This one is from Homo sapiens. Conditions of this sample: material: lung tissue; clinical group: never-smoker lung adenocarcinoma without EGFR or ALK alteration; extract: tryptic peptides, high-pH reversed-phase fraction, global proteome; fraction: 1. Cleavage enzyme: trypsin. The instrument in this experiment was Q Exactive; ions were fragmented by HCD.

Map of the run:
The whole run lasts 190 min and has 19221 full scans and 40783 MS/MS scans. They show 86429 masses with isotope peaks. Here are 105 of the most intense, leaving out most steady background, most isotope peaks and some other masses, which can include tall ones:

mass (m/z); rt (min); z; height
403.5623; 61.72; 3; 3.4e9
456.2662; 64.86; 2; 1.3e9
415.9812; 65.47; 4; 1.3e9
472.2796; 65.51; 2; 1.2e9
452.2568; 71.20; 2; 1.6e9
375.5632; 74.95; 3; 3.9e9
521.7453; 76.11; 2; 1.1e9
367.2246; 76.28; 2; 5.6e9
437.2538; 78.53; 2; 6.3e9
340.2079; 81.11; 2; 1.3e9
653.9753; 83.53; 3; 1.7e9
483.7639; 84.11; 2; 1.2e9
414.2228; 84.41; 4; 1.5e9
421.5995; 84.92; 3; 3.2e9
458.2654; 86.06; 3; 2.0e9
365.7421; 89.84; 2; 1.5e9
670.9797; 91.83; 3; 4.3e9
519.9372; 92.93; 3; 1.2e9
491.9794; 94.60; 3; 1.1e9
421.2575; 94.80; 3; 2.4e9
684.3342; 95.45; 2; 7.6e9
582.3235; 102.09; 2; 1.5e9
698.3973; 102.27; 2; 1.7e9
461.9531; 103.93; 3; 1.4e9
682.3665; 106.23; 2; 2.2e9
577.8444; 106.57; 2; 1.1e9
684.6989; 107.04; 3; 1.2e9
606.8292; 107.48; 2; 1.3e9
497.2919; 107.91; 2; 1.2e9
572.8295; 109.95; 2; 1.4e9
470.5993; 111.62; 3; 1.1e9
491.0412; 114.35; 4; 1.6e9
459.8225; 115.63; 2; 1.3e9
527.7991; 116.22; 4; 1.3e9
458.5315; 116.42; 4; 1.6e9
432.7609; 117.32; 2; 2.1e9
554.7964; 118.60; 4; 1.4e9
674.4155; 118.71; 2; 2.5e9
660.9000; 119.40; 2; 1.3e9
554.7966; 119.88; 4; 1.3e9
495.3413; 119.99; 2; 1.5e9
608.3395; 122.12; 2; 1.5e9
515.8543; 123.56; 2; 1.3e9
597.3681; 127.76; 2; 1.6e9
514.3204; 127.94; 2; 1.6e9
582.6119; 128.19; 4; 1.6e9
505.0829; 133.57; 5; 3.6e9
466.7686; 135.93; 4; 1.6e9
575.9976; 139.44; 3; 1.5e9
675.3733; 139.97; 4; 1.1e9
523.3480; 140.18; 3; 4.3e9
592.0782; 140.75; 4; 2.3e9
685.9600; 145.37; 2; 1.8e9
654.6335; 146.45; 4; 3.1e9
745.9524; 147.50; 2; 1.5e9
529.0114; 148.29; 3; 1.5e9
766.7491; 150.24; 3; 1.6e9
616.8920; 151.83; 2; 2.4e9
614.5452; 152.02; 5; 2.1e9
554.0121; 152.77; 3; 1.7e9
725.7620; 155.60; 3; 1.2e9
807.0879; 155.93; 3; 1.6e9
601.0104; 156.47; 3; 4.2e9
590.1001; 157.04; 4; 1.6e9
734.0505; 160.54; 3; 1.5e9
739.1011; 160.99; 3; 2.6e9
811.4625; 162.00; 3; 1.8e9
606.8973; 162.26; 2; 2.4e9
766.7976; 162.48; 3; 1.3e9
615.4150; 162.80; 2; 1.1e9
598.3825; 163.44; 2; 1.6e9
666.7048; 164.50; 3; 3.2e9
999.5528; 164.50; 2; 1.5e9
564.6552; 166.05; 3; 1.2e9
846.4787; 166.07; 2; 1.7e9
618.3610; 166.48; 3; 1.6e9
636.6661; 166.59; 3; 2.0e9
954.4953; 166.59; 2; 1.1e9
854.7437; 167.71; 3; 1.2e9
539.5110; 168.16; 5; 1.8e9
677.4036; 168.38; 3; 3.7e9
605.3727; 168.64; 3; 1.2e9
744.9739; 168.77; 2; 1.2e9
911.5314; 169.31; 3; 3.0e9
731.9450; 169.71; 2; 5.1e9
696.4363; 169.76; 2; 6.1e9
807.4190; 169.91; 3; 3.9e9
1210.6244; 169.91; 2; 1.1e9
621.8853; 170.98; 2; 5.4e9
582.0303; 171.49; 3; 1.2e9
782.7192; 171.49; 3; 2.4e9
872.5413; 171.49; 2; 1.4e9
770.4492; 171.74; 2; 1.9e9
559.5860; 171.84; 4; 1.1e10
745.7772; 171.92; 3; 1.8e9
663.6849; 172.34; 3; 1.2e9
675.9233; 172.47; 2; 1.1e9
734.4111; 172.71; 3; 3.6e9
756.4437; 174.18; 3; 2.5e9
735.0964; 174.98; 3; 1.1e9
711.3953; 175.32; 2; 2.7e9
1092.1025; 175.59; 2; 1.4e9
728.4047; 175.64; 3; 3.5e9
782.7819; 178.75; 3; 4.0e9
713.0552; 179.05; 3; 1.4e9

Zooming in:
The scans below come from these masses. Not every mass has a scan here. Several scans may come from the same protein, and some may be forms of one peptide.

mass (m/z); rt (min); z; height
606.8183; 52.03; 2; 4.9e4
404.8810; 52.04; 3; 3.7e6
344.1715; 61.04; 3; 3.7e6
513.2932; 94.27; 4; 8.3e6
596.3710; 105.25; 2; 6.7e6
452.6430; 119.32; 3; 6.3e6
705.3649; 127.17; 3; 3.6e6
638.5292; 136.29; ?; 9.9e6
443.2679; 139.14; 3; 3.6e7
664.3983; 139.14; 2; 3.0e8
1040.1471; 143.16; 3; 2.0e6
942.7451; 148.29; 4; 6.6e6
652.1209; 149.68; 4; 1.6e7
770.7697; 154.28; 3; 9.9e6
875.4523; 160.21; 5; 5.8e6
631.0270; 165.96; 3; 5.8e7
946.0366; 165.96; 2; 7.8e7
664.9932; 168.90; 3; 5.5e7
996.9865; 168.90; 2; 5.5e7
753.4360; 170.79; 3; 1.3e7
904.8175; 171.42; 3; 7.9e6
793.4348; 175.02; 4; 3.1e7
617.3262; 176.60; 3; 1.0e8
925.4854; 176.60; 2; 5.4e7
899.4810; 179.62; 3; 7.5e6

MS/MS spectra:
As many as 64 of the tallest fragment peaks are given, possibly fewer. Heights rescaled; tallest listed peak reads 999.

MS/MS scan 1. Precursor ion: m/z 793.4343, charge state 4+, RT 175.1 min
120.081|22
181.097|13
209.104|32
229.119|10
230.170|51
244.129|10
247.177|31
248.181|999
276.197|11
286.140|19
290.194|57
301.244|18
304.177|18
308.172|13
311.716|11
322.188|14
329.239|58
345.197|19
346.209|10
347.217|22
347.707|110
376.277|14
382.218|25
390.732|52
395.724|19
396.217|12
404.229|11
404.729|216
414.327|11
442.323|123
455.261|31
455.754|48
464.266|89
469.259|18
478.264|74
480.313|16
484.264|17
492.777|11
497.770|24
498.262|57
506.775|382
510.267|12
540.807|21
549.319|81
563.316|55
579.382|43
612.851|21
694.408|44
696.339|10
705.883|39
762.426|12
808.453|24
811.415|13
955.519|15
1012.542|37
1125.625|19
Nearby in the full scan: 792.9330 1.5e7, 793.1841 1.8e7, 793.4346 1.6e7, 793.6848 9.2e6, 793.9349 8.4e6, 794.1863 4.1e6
Rank 1: [TMT6plex]-VIHDNFGIVEGLM[Oxidation]TTVHAITATQK[TMT6plex]T
How sure: very likely
Explained peaks:
b1 329.24
b2 442.32
b3 579.38
b3^2+ 290.19
b4 694.41
b4^2+ 347.71
b5 808.45
b5^2+ 404.73
b6 955.52
b6^2+ 478.26
b7 1012.54
b7^2+ 506.78
b8 1125.63
b8^2+ 563.32
b9^2+ 612.85
b11^2+ 705.88
b12^2+ 762.43
b5-H2O^2+ 395.72
b5-NH3^2+ 396.22
b6-H2O^2+ 469.26
b7-H2O^2+ 497.77
b7-NH3^2+ 498.26
a1 301.24
a2 414.33
internal HA 209.10
internal VE 229.12
internal VEG 286.14
internal VHA 308.17
internal HAI 322.19
imm(F) 120.08
whole tag 230.17

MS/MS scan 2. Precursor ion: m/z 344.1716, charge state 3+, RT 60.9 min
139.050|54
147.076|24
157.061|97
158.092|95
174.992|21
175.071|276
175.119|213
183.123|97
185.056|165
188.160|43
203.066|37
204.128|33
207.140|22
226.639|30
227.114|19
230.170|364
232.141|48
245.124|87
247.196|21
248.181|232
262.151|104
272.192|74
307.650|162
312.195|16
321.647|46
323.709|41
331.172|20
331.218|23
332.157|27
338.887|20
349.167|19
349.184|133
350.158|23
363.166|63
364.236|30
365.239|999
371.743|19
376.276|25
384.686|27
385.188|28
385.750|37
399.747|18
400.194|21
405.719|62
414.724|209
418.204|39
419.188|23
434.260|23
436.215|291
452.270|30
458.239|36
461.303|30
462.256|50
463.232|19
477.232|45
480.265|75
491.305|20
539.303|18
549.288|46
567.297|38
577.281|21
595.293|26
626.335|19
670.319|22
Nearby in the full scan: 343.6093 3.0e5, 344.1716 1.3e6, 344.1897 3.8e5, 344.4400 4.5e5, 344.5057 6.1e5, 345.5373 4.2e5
Rank 1: [TMT6plex]-DSYSSSR
How sure: very likely
Explained peaks:
y1 175.12
y2 262.15
y3 349.18
y4 436.22
b3 595.29
y1-NH3 158.09
y2-NH3 245.12
y3-H2O 331.17
y3-NH3 332.16
y4-H2O 418.20
y4-NH3 419.19
b3-H2O 577.28
a3 567.30
whole tag 230.17

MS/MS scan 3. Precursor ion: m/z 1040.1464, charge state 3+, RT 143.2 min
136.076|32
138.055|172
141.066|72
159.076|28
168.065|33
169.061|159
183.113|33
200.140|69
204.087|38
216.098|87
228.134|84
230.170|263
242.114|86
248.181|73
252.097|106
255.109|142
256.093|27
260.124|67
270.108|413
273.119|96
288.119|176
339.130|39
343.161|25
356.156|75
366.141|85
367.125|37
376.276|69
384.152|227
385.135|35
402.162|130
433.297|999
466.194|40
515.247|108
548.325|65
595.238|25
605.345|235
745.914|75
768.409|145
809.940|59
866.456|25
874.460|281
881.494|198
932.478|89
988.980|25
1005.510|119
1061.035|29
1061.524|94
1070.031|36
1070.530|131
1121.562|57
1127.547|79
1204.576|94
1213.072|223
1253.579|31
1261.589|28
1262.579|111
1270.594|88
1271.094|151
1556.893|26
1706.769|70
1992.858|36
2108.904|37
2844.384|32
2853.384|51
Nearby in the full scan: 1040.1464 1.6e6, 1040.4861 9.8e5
Rank 1: [Acetyl]-SGTNLDGNDEFDEQLRM[Oxidation]QELYGDGK[TMT6plex]
How sure: very likely
Explained peaks:
y1 376.28
y2 433.30
y3 548.33
y4 605.35
y5 768.41
y6 881.49
b3 288.12
b4 402.16
b5 515.25
y8-NH3 1121.56
b2-H2O 169.06
b3-H2O 270.11
b4-H2O 384.15
b4-NH3 385.14
a2 159.08
a3 260.12
internal NL-CO 200.14
internal TN 216.10
internal NL 228.13
internal GTN-H2O 255.11
internal GTN 273.12
internal NLD 343.16
imm(Y) 136.08
whole tag 230.17

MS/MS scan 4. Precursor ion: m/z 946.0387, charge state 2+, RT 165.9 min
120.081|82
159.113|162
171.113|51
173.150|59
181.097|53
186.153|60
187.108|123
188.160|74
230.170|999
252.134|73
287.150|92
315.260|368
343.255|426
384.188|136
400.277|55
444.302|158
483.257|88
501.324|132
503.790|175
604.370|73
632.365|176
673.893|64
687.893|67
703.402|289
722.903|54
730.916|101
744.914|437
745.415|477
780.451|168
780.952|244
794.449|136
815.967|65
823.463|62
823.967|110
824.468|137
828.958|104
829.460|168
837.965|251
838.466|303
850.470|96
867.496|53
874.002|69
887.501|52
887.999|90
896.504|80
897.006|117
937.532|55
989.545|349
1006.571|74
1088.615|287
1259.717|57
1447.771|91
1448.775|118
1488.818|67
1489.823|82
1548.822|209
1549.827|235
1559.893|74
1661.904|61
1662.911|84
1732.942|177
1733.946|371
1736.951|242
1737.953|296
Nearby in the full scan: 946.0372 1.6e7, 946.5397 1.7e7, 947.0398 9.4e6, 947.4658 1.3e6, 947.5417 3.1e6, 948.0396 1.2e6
Rank 1: [TMT6plex]-LTGMAFRVPTANVSVV
How sure: near certain
Explained peaks:
y12 1259.72
y14 1447.77
y15 1548.82
b1 343.26
b2 444.30
b3 501.32
b4 632.37
b5 703.40
b6 850.47
b7 1006.57
b11^2+ 687.89
b12 1488.82
b12^2+ 744.91
b13^2+ 794.45
b14^2+ 837.97
b15^2+ 887.50
y9-H2O 867.50
b7-NH3 989.55
b8-NH3 1088.62
b14-H2O^2+ 828.96
a1 315.26
a4 604.37
p-NH3^2+ 937.53
internal VS-CO 159.11
internal VS 187.11
internal PTAN 384.19
internal PTANV 483.26
imm(F) 120.08
whole tag 230.17
b12^2+ M+1 745.42
b14-H2O^2+ M+1 829.46
b14^2+ M+1 838.47
b15^2+ M+1 888.00
y14 M+1 1448.78
b12 M+1 1489.82
y15 M+1 1549.83

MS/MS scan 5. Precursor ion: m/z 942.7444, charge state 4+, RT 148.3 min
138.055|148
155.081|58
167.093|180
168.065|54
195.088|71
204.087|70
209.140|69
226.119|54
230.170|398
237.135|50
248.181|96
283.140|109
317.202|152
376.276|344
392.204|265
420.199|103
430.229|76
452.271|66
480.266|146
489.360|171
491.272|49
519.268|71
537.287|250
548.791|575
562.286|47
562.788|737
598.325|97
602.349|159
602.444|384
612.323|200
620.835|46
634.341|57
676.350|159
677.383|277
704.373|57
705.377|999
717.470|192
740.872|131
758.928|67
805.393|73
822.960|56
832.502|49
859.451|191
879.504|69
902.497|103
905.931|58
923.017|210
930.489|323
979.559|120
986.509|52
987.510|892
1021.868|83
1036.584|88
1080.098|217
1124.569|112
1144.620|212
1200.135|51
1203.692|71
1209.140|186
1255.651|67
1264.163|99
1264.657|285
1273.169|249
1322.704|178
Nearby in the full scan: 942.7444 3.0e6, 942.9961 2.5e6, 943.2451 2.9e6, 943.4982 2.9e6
Rank 1: [TMT6plex]-SYGPAPGAGHVQEESNLSLQALESRQDDILK[TMT6plex]
How sure: near certain
Explained peaks:
y1 376.28
y2 489.36
y3 602.44
y4 717.47
y5 832.50
y8 1203.69
y8^2+ 602.35
y11^2+ 758.93
y12^2+ 822.96
y13^2+ 879.50
y14^2+ 923.02
y15^2+ 979.56
y16^2+ 1036.58
y17^2+ 1080.10
y18^2+ 1144.62
y19^2+ 1209.14
y20^2+ 1273.17
y21^2+ 1322.70
y26^3+ 1021.87
b1 317.20
b2 480.27
b3 537.29
b4 634.34
b5 705.38
b7 859.45
b8 930.49
b9 987.51
b10 1124.57
b10^2+ 562.79
b11^2+ 612.32
b12^2+ 676.35
b13^2+ 740.87
b14^2+ 805.39
b16^2+ 905.93
y19-H2O^2+ 1200.14
y20-H2O^2+ 1264.16
y20-NH3^2+ 1264.66
a2 452.27
a5 677.38
a8 902.50
internal GP 155.08
internal GH-CO 167.09
internal GH 195.09
internal HV-CO 209.14
internal GPA 226.12
internal HV 237.14
internal PGAG 283.14
internal PGAGH 420.20
internal PGAGHV 519.27
whole tag 230.17

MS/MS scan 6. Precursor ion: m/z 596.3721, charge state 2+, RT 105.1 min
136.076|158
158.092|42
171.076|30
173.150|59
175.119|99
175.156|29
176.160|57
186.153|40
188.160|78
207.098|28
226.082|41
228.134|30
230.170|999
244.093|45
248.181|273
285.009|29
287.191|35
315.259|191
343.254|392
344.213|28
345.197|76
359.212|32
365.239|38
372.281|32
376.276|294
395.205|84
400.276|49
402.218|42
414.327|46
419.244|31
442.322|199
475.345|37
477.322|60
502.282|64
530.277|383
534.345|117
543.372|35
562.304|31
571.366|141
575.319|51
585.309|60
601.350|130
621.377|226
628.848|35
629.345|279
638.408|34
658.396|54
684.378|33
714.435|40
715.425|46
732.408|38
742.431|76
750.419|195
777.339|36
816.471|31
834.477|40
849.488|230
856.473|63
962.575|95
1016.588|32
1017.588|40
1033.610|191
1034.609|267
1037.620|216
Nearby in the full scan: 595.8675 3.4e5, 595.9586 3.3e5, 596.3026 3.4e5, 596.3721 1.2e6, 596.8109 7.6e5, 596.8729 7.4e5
Rank 1: [TMT6plex]-LVESGTK[TMT6plex]
How sure: near certain
Explained peaks:
y1 376.28
y2 477.32
y3 534.35
y4 621.38
y5 750.42
y6 849.49
b1 343.25
b2 442.32
b3 571.37
b4 658.40
b5 715.43
b6 816.47
y5-H2O 732.41
a1 315.26
a2 414.33
a3 543.37
whole tag 230.17

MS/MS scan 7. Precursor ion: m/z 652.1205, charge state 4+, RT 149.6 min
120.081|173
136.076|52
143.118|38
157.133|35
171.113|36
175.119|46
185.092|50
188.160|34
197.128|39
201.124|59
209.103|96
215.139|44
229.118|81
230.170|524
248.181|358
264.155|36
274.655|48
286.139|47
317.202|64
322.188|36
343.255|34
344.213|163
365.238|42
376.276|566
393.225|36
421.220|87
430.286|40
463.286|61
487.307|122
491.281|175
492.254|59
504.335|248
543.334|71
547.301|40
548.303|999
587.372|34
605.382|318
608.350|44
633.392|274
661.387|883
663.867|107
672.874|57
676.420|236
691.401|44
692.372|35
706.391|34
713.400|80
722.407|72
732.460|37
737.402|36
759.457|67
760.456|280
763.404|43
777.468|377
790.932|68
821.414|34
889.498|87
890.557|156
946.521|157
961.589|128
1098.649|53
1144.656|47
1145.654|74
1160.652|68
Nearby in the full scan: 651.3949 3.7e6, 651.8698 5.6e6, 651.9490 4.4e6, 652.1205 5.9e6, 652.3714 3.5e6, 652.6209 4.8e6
Rank 1: [TMT6plex]-NFGIVEGLM[Oxidation]TTVHAITATQK[TMT6plex]
How sure: very likely
Explained peaks:
y1 376.28
y2 504.34
y3 605.38
y4 676.42
y5 777.47
y6 890.56
y7 961.59
y8 1098.65
b1 344.21
b2 491.28
b3 548.30
b4 661.39
b5 760.46
b6 889.50
b7 946.52
y2-NH3 487.31
y3-H2O 587.37
y5-H2O 759.46
y11-H2O^2+ 691.40
a2 463.29
a4 633.39
a5 732.46
internal GI-CO 143.12
internal GI 171.11
internal IT-H2O 197.13
internal TV 201.12
internal HA 209.10
internal IT 215.14
internal VE 229.12
internal VEG 286.14
internal HAI 322.19
imm(F) 120.08
whole tag 230.17

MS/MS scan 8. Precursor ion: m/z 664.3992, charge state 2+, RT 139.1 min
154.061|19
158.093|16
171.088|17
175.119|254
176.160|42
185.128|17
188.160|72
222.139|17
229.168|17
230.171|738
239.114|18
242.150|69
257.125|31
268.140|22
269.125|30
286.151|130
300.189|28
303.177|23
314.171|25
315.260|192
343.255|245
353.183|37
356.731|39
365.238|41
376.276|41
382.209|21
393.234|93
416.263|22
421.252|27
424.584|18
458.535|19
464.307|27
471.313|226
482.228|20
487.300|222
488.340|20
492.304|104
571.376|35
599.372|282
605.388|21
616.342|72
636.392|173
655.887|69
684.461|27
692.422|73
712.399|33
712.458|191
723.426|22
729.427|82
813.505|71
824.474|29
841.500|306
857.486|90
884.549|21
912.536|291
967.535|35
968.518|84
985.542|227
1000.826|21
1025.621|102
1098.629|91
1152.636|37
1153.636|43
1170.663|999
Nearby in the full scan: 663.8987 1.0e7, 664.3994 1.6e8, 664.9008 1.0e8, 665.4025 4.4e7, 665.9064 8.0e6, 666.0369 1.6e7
Rank 1: [TMT6plex]-IQQLEALQR
How sure: near certain
Explained peaks:
y1 175.12
y2 303.18
y3 416.26
y4 487.30
y5 616.34
y6 729.43
y7 857.49
y8 985.54
b1 343.26
b2 471.31
b3 599.37
b4 712.46
b5 841.50
b6 912.54
b7 1025.62
y1-NH3 158.09
y2-NH3 286.15
y6-NH3 712.40
y8-H2O 967.54
y8-NH3 968.52
b5-NH3 824.47
a1 315.26
a3 571.38
a4 684.46
a5 813.51
p-NH3^2+ 655.89
internal AL 185.13
internal QL 242.15
internal QQ 257.13
internal LEA 314.17
whole tag 230.17

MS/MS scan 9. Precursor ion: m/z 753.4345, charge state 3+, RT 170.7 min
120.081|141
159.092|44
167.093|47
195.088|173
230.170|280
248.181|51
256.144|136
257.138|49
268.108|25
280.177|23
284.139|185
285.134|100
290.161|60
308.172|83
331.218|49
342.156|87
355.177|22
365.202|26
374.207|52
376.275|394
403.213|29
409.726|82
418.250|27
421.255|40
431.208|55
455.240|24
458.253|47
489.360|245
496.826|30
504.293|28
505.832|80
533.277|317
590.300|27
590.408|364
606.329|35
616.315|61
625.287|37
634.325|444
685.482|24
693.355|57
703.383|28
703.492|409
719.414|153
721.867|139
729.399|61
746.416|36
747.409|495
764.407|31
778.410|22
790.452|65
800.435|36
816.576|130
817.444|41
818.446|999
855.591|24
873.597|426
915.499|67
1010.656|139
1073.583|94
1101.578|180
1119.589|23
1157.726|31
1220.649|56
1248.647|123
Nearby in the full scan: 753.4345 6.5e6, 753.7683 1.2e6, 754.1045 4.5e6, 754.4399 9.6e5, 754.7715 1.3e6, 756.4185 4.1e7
Rank 1: [TMT6plex]-TSDTIAPWFHGILTLK[TMT6plex]
How sure: near certain
Explained peaks:
y1 376.28
y2 489.36
y3 590.41
y4 703.49
y5 816.58
y6 873.60
y7 1010.66
y7^2+ 505.83
y8 1157.73
b1 331.22
b2 418.25
b3 533.28
b4 634.33
b5 747.41
b6 818.45
b7 915.50
b8 1101.58
b9 1248.65
b10^2+ 693.36
b11^2+ 721.87
b12^2+ 778.41
y4-H2O 685.48
y6-H2O 855.59
y7-H2O^2+ 496.83
b4-H2O 616.32
b5-H2O 729.40
b6-H2O 800.44
a4 606.33
a5 719.41
a6 790.45
a8 1073.58
a9 1220.65
internal HG-CO 167.09
internal HG 195.09
internal PW-CO 256.14
internal FH-CO 257.14
internal PW 284.14
internal FH 285.13
internal HGI 308.17
internal FHG 342.16
internal APW 355.18
internal HGIL 421.26
internal PWF 431.21
internal FHGI 455.24
internal PWFHG 625.29
imm(F) 120.08
imm(W) 159.09
whole tag 230.17

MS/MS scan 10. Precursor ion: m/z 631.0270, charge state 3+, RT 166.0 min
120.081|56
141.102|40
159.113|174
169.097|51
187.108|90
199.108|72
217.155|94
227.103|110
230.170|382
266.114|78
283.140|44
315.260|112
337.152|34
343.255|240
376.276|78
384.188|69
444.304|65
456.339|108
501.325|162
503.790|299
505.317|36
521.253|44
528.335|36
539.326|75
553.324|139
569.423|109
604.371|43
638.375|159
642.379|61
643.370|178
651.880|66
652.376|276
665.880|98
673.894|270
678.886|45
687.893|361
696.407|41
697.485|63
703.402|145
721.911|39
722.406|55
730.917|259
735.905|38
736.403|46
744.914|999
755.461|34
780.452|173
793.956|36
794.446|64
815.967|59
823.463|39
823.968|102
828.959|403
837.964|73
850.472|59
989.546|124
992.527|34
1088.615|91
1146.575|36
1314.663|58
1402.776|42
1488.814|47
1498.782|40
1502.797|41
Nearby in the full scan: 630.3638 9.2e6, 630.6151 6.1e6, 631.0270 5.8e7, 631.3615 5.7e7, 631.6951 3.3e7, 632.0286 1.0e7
The same neutral mass as scan 4, at another charge and at about the same time. The peaks in common include scan 4's b3, b5, b6, b11^2+, b12, b12^2+, b13^2+ and b14^2+.
Rank 1: [TMT6plex]-LTGMAFRVPTANVSVV
How sure: near certain
Explained peaks:
y2 217.16
b1 343.26
b2 444.30
b3 501.33
b5 703.40
b6 850.47
b7^2+ 503.79
b8^2+ 553.32
b10^2+ 652.38
b11^2+ 687.89
b12 1488.81
b12^2+ 744.91
b13^2+ 794.45
b14^2+ 837.96
b7-NH3 989.55
b8-NH3 1088.62
b10-H2O^2+ 643.37
b11-H2O^2+ 678.89
b12-H2O^2+ 735.91
b12-NH3^2+ 736.40
b14-H2O^2+ 828.96
a1 315.26
internal VS-CO 159.11
internal VS-H2O 169.10
internal VS 187.11
internal PT 199.11
internal PTAN 384.19
imm(F) 120.08
whole tag 230.17

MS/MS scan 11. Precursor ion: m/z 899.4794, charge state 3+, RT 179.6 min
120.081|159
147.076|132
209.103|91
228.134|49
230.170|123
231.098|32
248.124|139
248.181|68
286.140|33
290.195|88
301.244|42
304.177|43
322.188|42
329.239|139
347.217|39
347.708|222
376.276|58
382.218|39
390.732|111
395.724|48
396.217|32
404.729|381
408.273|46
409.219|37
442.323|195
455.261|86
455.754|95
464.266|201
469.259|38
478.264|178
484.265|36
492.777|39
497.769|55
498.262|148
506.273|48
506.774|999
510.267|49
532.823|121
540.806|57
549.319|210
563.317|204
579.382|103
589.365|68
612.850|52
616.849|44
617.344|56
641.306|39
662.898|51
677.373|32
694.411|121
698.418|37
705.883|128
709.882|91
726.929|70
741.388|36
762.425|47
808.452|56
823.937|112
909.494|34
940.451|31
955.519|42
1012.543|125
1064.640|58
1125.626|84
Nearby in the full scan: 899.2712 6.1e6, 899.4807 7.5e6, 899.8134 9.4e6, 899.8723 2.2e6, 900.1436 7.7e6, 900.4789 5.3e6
Against scan 1, this peptide measures about 474.29 Da lighter. Recurring here: scan 1's b6^2+, b7, b7^2+, b8, b8^2+, b9^2+, b11^2+ and b12^2+.
Rank 1: [TMT6plex]-VIHDNFGIVEGLMTTVHAITATQ
How sure: near certain
Explained peaks:
y1 147.08
y2 248.12
y7 741.39
b1 329.24
b2 442.32
b3 579.38
b3^2+ 290.20
b4 694.41
b4^2+ 347.71
b5 808.45
b5^2+ 404.73
b6 955.52
b6^2+ 478.26
b7 1012.54
b7^2+ 506.77
b8 1125.63
b8^2+ 563.32
b9^2+ 612.85
b10^2+ 677.37
b11^2+ 705.88
b12^2+ 762.43
y2-NH3 231.10
b5-H2O^2+ 395.72
b5-NH3^2+ 396.22
b6-H2O^2+ 469.26
b7-H2O^2+ 497.77
b7-NH3^2+ 498.26
a1 301.24
internal HA 209.10
internal VEG 286.14
internal HAI 322.19
internal TVHA 409.22
imm(F) 120.08
whole tag 230.17

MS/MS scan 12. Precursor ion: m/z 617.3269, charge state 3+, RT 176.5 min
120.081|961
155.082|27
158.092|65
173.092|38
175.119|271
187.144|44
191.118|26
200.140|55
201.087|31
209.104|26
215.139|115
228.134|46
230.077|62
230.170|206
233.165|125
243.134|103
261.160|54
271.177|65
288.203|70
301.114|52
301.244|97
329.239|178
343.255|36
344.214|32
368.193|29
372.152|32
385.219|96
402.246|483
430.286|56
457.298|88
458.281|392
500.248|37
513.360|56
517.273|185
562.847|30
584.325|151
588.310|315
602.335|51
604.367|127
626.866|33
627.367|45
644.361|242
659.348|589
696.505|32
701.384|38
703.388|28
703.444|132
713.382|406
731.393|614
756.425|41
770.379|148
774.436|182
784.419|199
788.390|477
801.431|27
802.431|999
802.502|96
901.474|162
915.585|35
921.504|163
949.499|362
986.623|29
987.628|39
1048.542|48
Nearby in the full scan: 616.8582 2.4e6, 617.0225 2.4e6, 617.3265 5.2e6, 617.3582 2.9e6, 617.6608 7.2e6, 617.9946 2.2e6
Rank 1: [TMT6plex]-VEWSAFLEAADNLR
How sure: near certain
Explained peaks:
y1 175.12
y2 288.20
y3 402.25
y4 517.27
y5 588.31
y6 659.35
y7 788.39
y8 901.47
y9 1048.54
b1 329.24
b2 458.28
b3 644.36
b4 731.39
b5 802.43
b6 949.50
y1-NH3 158.09
y2-NH3 271.18
y3-NH3 385.22
y4-NH3 500.25
y7-H2O 770.38
b4-H2O 713.38
b5-H2O 784.42
a1 301.24
a2 430.29
a5 774.44
a6 921.50
internal EA-CO 173.09
internal NL-CO 200.14
internal EA 201.09
internal LE-CO 215.14
internal NL 228.13
internal DN 230.08
internal FL-CO 233.17
internal LE 243.13
internal FL 261.16
internal ADN 301.11
internal AADN 372.15
imm(F) 120.08
whole tag 230.17

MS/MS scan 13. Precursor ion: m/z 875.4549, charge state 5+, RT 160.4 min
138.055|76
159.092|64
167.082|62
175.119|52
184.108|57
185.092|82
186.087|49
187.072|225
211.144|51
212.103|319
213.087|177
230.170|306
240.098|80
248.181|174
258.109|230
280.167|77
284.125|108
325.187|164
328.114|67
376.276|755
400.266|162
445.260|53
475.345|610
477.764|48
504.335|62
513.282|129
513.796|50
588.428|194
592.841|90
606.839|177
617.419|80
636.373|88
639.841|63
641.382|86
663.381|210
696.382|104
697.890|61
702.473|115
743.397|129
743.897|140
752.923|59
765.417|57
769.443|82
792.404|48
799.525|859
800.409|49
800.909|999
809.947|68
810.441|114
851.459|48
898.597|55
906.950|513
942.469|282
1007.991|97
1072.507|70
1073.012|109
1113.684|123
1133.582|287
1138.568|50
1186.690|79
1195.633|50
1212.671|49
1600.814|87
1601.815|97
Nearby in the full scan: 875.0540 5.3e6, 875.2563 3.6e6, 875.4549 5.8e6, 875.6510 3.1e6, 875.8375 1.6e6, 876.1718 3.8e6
Rank 1: [TMT6plex]-QTRPVQSWLC[Carbamidomethyl]DPDAMEQGETPLTM[Oxidation]LQSQVPNIVK[TMT6plex] picked at isotope +2
How sure: likely
Also possible: [TMT6plex]-QTRPVQSWLC[Carbamidomethyl]DPDAMEQGETP[Oxidation]LTMLQSQVPNIVK[TMT6plex] picked at isotope +2 (long shot)
Explained peaks (first sequence):
y1 376.28
y2 475.35
y3 588.43
y4 702.47
y5 799.53
y5^2+ 400.27
y6 898.60
y8 1113.68
b7^2+ 513.80
b8 1212.67
b8^2+ 606.84
b9^2+ 663.38
b10^2+ 743.40
b11 1600.81
b11^2+ 800.91
b13^2+ 906.95
b14^2+ 942.47
b15^2+ 1007.99
b16^2+ 1072.51
b8-NH3 1195.63
b11-NH3^2+ 792.40
internal PN-CO 184.11
internal DP-CO 185.09
internal QG 186.09
internal DA 187.07
internal PL 211.14
internal PN 212.10
internal DP 213.09
internal EQ-H2O 240.10
internal EQ 258.11
internal PDA 284.13
internal PVQ 325.19
internal DPD 328.11
imm(W) 159.09
whole tag 230.17
b10^2+ M+1 743.90
b16^2+ M+1 1073.01
b11 M+1 1601.82

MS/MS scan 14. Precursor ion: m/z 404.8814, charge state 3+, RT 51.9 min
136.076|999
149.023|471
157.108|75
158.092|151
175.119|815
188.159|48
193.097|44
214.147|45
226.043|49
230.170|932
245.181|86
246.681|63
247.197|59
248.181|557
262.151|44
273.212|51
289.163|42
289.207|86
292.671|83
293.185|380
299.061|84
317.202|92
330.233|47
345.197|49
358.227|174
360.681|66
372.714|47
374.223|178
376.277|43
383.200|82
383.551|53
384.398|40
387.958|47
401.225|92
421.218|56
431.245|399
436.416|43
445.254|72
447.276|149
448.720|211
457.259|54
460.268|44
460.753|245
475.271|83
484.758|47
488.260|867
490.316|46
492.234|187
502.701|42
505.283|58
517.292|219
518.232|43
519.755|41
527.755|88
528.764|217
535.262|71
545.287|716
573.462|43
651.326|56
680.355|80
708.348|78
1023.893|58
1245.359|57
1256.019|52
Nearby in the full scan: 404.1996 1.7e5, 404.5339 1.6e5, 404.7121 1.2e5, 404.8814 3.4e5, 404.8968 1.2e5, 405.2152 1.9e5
Rank 1: [TMT6plex]-SGGGGYSSRR
How sure: near certain
Explained peaks:
y1 175.12
y4 505.28
y9^2+ 448.72
b1 317.20
b2 374.22
b3 431.25
b4 488.26
b5 545.29
b6 708.35
b9^2+ 519.76
y1-H2O 157.11
y1-NH3 158.09
y3-NH3 401.23
y5-NH3 651.33
a1 289.21
a4 460.27
a5 517.29
a6 680.36
imm(Y) 136.08
whole tag 230.17

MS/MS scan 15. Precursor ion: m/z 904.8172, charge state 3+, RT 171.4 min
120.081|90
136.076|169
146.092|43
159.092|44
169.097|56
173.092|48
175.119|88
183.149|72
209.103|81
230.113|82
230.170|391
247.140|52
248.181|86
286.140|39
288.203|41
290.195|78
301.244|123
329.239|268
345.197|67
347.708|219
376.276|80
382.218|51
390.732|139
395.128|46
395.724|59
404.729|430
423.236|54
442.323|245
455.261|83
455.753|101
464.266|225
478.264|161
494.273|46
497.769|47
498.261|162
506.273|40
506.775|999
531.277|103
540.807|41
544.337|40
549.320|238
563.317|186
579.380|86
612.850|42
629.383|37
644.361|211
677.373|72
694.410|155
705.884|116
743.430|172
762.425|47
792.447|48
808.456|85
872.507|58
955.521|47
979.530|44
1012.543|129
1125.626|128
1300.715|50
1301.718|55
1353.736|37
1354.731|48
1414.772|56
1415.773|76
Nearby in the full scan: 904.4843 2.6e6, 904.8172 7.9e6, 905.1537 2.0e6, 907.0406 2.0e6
Relative to scan 11, the neutral mass is about 16.01 Da heavier. Shared peaks include that scan's b7, b7^2+, b8, b8^2+, b9^2+, b10^2+, b11^2+ and b12^2+.
Rank 1: [TMT6plex]-VIHDNFGIVEGLM[Oxidation]TTVHAITATQ
How sure: very likely
Explained peaks:
b1 329.24
b2 442.32
b3 579.38
b3^2+ 290.20
b4 694.41
b4^2+ 347.71
b5 808.46
b5^2+ 404.73
b6 955.52
b6^2+ 478.26
b7 1012.54
b7^2+ 506.78
b8 1125.63
b8^2+ 563.32
b9^2+ 612.85
b10 1353.74
b10^2+ 677.37
b11^2+ 705.88
b12^2+ 762.43
y2-H2O 230.11
b5-H2O^2+ 395.72
b7-H2O^2+ 497.77
b7-NH3^2+ 498.26
a1 301.24
internal TA 173.09
internal HA 209.10
internal VEG 286.14
internal HAIT 423.24
imm(F) 120.08
whole tag 230.17
b10 M+1 1354.73

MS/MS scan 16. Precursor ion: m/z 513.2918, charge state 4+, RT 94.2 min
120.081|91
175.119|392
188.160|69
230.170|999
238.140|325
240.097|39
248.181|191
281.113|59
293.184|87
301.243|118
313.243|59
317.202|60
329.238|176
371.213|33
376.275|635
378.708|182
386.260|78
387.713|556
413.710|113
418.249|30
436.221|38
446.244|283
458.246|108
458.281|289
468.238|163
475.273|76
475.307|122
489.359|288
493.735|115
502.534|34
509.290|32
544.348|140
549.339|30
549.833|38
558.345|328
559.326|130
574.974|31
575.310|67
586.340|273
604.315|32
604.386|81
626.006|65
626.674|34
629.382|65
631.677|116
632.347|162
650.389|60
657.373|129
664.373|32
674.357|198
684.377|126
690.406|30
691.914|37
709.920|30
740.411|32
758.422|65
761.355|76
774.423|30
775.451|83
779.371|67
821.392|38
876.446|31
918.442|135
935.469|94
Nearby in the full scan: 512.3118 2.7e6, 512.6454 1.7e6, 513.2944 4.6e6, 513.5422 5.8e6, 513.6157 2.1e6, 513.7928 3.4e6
Rank 1: [TMT6plex]-VEQATK[TMT6plex]PSFESGRR
How sure: near certain
Explained peaks:
y1 175.12
y4 475.27
y4^2+ 238.14
y5 604.32
y8 935.47
y8^2+ 468.24
b1 329.24
b2 458.28
b3 586.34
b4 657.37
b5 758.42
b6^2+ 558.35
b8^2+ 650.39
y3-NH3 371.21
y4-NH3 458.25
y7-NH3 821.39
y8-NH3 918.44
b5-H2O 740.41
b6-H2O^2+ 549.34
b6-NH3^2+ 549.83
a1 301.24
a4 629.38
imm(F) 120.08
whole tag 230.17

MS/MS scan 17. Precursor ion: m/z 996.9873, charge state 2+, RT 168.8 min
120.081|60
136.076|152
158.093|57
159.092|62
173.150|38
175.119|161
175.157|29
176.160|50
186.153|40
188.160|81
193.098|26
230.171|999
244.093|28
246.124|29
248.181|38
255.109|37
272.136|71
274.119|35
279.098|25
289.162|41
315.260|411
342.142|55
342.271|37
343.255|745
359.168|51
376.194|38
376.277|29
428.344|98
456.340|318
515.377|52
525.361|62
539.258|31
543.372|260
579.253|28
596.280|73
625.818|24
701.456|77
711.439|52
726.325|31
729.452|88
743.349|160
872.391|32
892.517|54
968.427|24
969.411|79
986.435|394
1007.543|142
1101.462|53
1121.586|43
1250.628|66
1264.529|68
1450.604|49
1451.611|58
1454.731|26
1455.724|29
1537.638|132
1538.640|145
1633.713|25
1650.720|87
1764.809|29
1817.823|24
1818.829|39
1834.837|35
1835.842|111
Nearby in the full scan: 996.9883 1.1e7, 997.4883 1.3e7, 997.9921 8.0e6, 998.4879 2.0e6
Rank 1: [TMT6plex]-LISWYDNEFGYSNR
How sure: near certain
Explained peaks:
y1 175.12
y2 289.16
y3 376.19
y4 539.26
y5 596.28
y6 743.35
y7 872.39
y8 986.44
y9 1101.46
y10 1264.53
y11 1450.60
y12 1537.64
y13 1650.72
b1 343.26
b2 456.34
b3 543.37
b4 729.45
b5 892.52
b6 1007.54
b7 1121.59
b8 1250.63
b10 1454.73
y1-NH3 158.09
y2-NH3 272.14
y3-NH3 359.17
y5-NH3 579.25
y6-NH3 726.33
y8-H2O 968.43
y8-NH3 969.41
b3-H2O 525.36
b4-H2O 711.44
a1 315.26
a2 428.34
a3 515.38
a4 701.46
internal NE 244.09
internal SW-CO 246.12
internal SW 274.12
internal YD 279.10
imm(F) 120.08
imm(Y) 136.08
imm(W) 159.09
whole tag 230.17
y11 M+1 1451.61
b10 M+1 1455.72
y12 M+1 1538.64

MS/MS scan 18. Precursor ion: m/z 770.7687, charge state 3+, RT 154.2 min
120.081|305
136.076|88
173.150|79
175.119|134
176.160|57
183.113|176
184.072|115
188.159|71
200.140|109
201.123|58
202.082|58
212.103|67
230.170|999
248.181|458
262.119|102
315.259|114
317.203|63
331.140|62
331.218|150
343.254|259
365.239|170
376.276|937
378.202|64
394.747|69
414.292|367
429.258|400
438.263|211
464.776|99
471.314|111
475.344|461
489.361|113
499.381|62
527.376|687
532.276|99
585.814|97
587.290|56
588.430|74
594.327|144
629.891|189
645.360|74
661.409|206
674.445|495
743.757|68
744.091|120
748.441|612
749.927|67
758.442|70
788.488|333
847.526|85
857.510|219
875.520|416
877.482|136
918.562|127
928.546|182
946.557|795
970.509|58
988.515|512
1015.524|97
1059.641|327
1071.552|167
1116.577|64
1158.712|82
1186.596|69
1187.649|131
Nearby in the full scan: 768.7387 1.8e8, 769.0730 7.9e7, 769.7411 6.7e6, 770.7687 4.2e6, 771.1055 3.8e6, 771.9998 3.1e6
Rank 1: [TMT6plex]-LALFNSAIVM[Oxidation]QESGEVK[TMT6plex]
How sure: very likely
Explained peaks:
y1 376.28
y2 475.34
y4 661.41
y5 748.44
y6 877.48
b1 343.25
b2 414.29
b3 527.38
b4 674.45
b5 788.49
b6 875.52
b7 946.56
b8 1059.64
b9 1158.71
y7-NH3 988.52
y9-CH4SO 1187.65
b6-H2O 857.51
b7-H2O 928.55
a1 315.26
a3 499.38
a6 847.53
a7 918.56
internal NS-H2O 184.07
internal NS 202.08
internal FN 262.12
imm(F) 120.08
whole tag 230.17

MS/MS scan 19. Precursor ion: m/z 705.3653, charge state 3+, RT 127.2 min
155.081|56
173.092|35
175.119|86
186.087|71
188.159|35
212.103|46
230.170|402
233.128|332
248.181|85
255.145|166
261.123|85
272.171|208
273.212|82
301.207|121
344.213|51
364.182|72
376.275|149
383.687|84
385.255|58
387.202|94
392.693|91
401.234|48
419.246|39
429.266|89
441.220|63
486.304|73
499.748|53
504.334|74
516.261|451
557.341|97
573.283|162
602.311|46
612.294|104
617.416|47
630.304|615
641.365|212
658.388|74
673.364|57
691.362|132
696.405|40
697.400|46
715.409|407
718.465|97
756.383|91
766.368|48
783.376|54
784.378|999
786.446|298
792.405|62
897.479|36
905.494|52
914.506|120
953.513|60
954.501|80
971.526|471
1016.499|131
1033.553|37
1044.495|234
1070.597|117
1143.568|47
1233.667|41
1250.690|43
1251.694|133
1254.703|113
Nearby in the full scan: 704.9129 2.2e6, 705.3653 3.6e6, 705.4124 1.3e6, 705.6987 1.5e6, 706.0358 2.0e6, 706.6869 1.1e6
Rank 1: [TMT6plex]-NGN[Deamidated]GGPGPYVGQAGTATLPR
How sure: near certain
Explained peaks:
y1 175.12
y2 272.17
y3 385.26
y4 486.30
y5 557.34
y6 658.39
y7 715.41
y8 786.45
y9 914.51
y10 971.53
y11 1070.60
y12 1233.67
b1 344.21
b2 401.23
b3 516.26
b4 573.28
b5 630.30
b7 784.38
b9 1044.50
b10 1143.57
y2-NH3 255.15
y6-NH3 641.37
y7-H2O 697.40
y9-NH3 897.48
y10-H2O 953.51
y10-NH3 954.50
b5-H2O 612.29
b7-H2O 766.37
a5 602.31
a7 756.38
a9 1016.50
internal GP 155.08
internal TA 173.09
internal GQ 186.09
internal GGP 212.10
internal PY-CO 233.13
internal PY 261.12
whole tag 230.17

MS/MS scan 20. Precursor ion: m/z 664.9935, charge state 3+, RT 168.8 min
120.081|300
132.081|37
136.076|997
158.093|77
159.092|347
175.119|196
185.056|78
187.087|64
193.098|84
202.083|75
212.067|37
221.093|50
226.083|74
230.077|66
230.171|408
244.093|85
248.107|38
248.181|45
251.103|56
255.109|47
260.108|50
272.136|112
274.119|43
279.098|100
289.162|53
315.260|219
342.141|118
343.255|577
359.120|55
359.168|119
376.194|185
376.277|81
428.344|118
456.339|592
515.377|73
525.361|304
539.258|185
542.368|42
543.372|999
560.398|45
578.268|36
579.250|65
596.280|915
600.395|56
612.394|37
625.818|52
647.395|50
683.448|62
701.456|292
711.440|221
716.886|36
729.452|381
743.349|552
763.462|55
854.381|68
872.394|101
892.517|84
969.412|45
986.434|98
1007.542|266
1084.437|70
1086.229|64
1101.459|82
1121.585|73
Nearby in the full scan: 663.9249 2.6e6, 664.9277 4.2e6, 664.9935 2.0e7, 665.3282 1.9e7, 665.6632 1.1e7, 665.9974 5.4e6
The same neutral mass as scan 17, at another charge and at about the same time. Shared peaks include that scan's y2, y3, y4, y5, y6, y7, y8 and y9.
Rank 1: [TMT6plex]-LISWYDNEFGYSNR
How sure: near certain
Explained peaks:
y1 175.12
y2 289.16
y3 376.19
y4 539.26
y5 596.28
y6 743.35
y7 872.39
y8 986.43
y9 1101.46
b1 343.26
b2 456.34
b3 543.37
b4 729.45
b5 892.52
b6 1007.54
b7 1121.59
y1-NH3 158.09
y2-NH3 272.14
y3-NH3 359.17
y5-H2O 578.27
y5-NH3 579.25
y7-H2O 854.38
y8-NH3 969.41
y9-NH3 1084.44
b3-H2O 525.36
b4-H2O 711.44
a1 315.26
a2 428.34
a3 515.38
a4 701.46
internal GY-CO 193.10
internal SN 202.08
internal GY 221.09
internal NE-H2O 226.08
internal DN 230.08
internal NE 244.09
internal YS 251.10
internal SW 274.12
internal YD 279.10
internal DNE 359.12
imm(F) 120.08
imm(Y) 136.08
imm(W) 159.09
whole tag 230.17

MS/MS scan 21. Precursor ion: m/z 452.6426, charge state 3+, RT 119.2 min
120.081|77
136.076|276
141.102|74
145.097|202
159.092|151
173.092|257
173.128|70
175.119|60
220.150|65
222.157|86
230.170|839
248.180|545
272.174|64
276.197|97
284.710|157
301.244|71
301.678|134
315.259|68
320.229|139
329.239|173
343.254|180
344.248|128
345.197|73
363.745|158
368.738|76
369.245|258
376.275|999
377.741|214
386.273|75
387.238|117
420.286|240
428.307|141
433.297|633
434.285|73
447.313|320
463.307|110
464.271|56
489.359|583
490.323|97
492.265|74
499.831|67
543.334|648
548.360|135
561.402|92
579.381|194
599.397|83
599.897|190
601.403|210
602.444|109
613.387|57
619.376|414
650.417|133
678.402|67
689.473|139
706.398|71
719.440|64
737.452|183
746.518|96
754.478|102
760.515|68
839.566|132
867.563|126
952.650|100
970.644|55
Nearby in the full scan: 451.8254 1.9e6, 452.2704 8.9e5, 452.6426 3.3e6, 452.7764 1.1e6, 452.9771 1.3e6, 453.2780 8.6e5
Rank 1: [TMT6plex]-RPLASIIK[TMT6plex]
How sure: near certain
Explained peaks:
y1 376.28
y2 489.36
y3 602.44
y4 689.47
y5 760.52
y7 970.64
b1 386.27
b5 754.48
b5^2+ 377.74
b6 867.56
b6^2+ 434.29
y7-H2O 952.65
b3-NH3 579.38
b4-NH3 650.42
b5-NH3 737.45
b5-H2O^2+ 368.74
a6 839.57
whole tag 230.17

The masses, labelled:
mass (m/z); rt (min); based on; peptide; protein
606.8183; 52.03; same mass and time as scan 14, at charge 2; [TMT6plex]-SGGGGYSSRR; SRSF6
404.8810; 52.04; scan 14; [TMT6plex]-SGGGGYSSRR; SRSF6
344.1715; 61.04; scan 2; [TMT6plex]-DSYSSSR; RBMX (or a close relative)
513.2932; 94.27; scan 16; [TMT6plex]-VEQATK[TMT6plex]PSFESGRR; RBMX
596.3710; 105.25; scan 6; [TMT6plex]-LVESGTK[TMT6plex]; ELMO2
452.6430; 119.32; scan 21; [TMT6plex]-RPLASIIK[TMT6plex]; ELMO2
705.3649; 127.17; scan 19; [TMT6plex]-NGN[Deamidated]GGPGPYVGQAGTATLPR; CTNND1
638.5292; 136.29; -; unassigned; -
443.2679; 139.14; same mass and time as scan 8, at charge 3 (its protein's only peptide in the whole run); [TMT6plex]-IQQLEALQR; ALDH3A1 (rests on one peptide)
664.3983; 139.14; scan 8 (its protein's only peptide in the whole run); [TMT6plex]-IQQLEALQR; ALDH3A1 (rests on one peptide)
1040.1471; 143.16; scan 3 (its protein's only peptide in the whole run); [Acetyl]-SGTNLDGNDEFDEQLRM[Oxidation]QELYGDGK[TMT6plex]; HTATSF1 (rests on one peptide)
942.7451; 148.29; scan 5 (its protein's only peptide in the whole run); [TMT6plex]-SYGPAPGAGHVQEESNLSLQALESRQDDILK[TMT6plex]; AIMP2 (rests on one peptide)
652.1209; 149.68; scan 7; [TMT6plex]-NFGIVEGLM[Oxidation]TTVHAITATQK[TMT6plex]; GAPDH
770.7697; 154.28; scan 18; [TMT6plex]-LALFNSAIVM[Oxidation]QESGEVK[TMT6plex]; TMTC3
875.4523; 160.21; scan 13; [TMT6plex]-QTRPVQSWLC[Carbamidomethyl]DPDAMEQGETPLTM[Oxidation]LQSQVPNIVK[TMT6plex] picked at isotope +2 (site uncertain); CAND1
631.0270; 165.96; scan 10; [TMT6plex]-LTGMAFRVPTANVSVV; GAPDH
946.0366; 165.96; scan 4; [TMT6plex]-LTGMAFRVPTANVSVV; GAPDH
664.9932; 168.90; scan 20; [TMT6plex]-LISWYDNEFGYSNR; GAPDH
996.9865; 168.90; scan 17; [TMT6plex]-LISWYDNEFGYSNR; GAPDH
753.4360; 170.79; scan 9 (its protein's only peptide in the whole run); [TMT6plex]-TSDTIAPWFHGILTLK[TMT6plex]; SH2D4A (rests on one peptide)
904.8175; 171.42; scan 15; [TMT6plex]-VIHDNFGIVEGLM[Oxidation]TTVHAITATQ; GAPDH
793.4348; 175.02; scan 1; [TMT6plex]-VIHDNFGIVEGLM[Oxidation]TTVHAITATQK[TMT6plex]T; GAPDH
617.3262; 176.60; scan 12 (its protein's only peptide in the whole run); [TMT6plex]-VEWSAFLEAADNLR; TRMT112 (rests on one peptide)
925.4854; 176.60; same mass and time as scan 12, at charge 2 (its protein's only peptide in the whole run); [TMT6plex]-VEWSAFLEAADNLR; TRMT112 (rests on one peptide)
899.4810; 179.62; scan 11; [TMT6plex]-VIHDNFGIVEGLMTTVHAITATQ; GAPDH

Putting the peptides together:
- Scans 1, 4, 7, 10, 11, 15, 17 and 20: 5 peptides of Glyceraldehyde-3-phosphate dehydrogenase (GAPDH, P04406). These scans cover residues 163-187, 228-243 and 310-323 of its 335 residues.
- Scans 2 and 16: 2 peptides of RNA-binding motif protein, X chromosome (RBMX, P38159). These scans cover residues 81-94 and 325-331 of its 391 residues. 1 of the peptides could also come from a close relative.
- Scans 6 and 21: 2 peptides of Engulfment and cell motility protein 2 (ELMO2, Q96JJ3). These scans cover residues 28-35 and 132-138 of its 720 residues.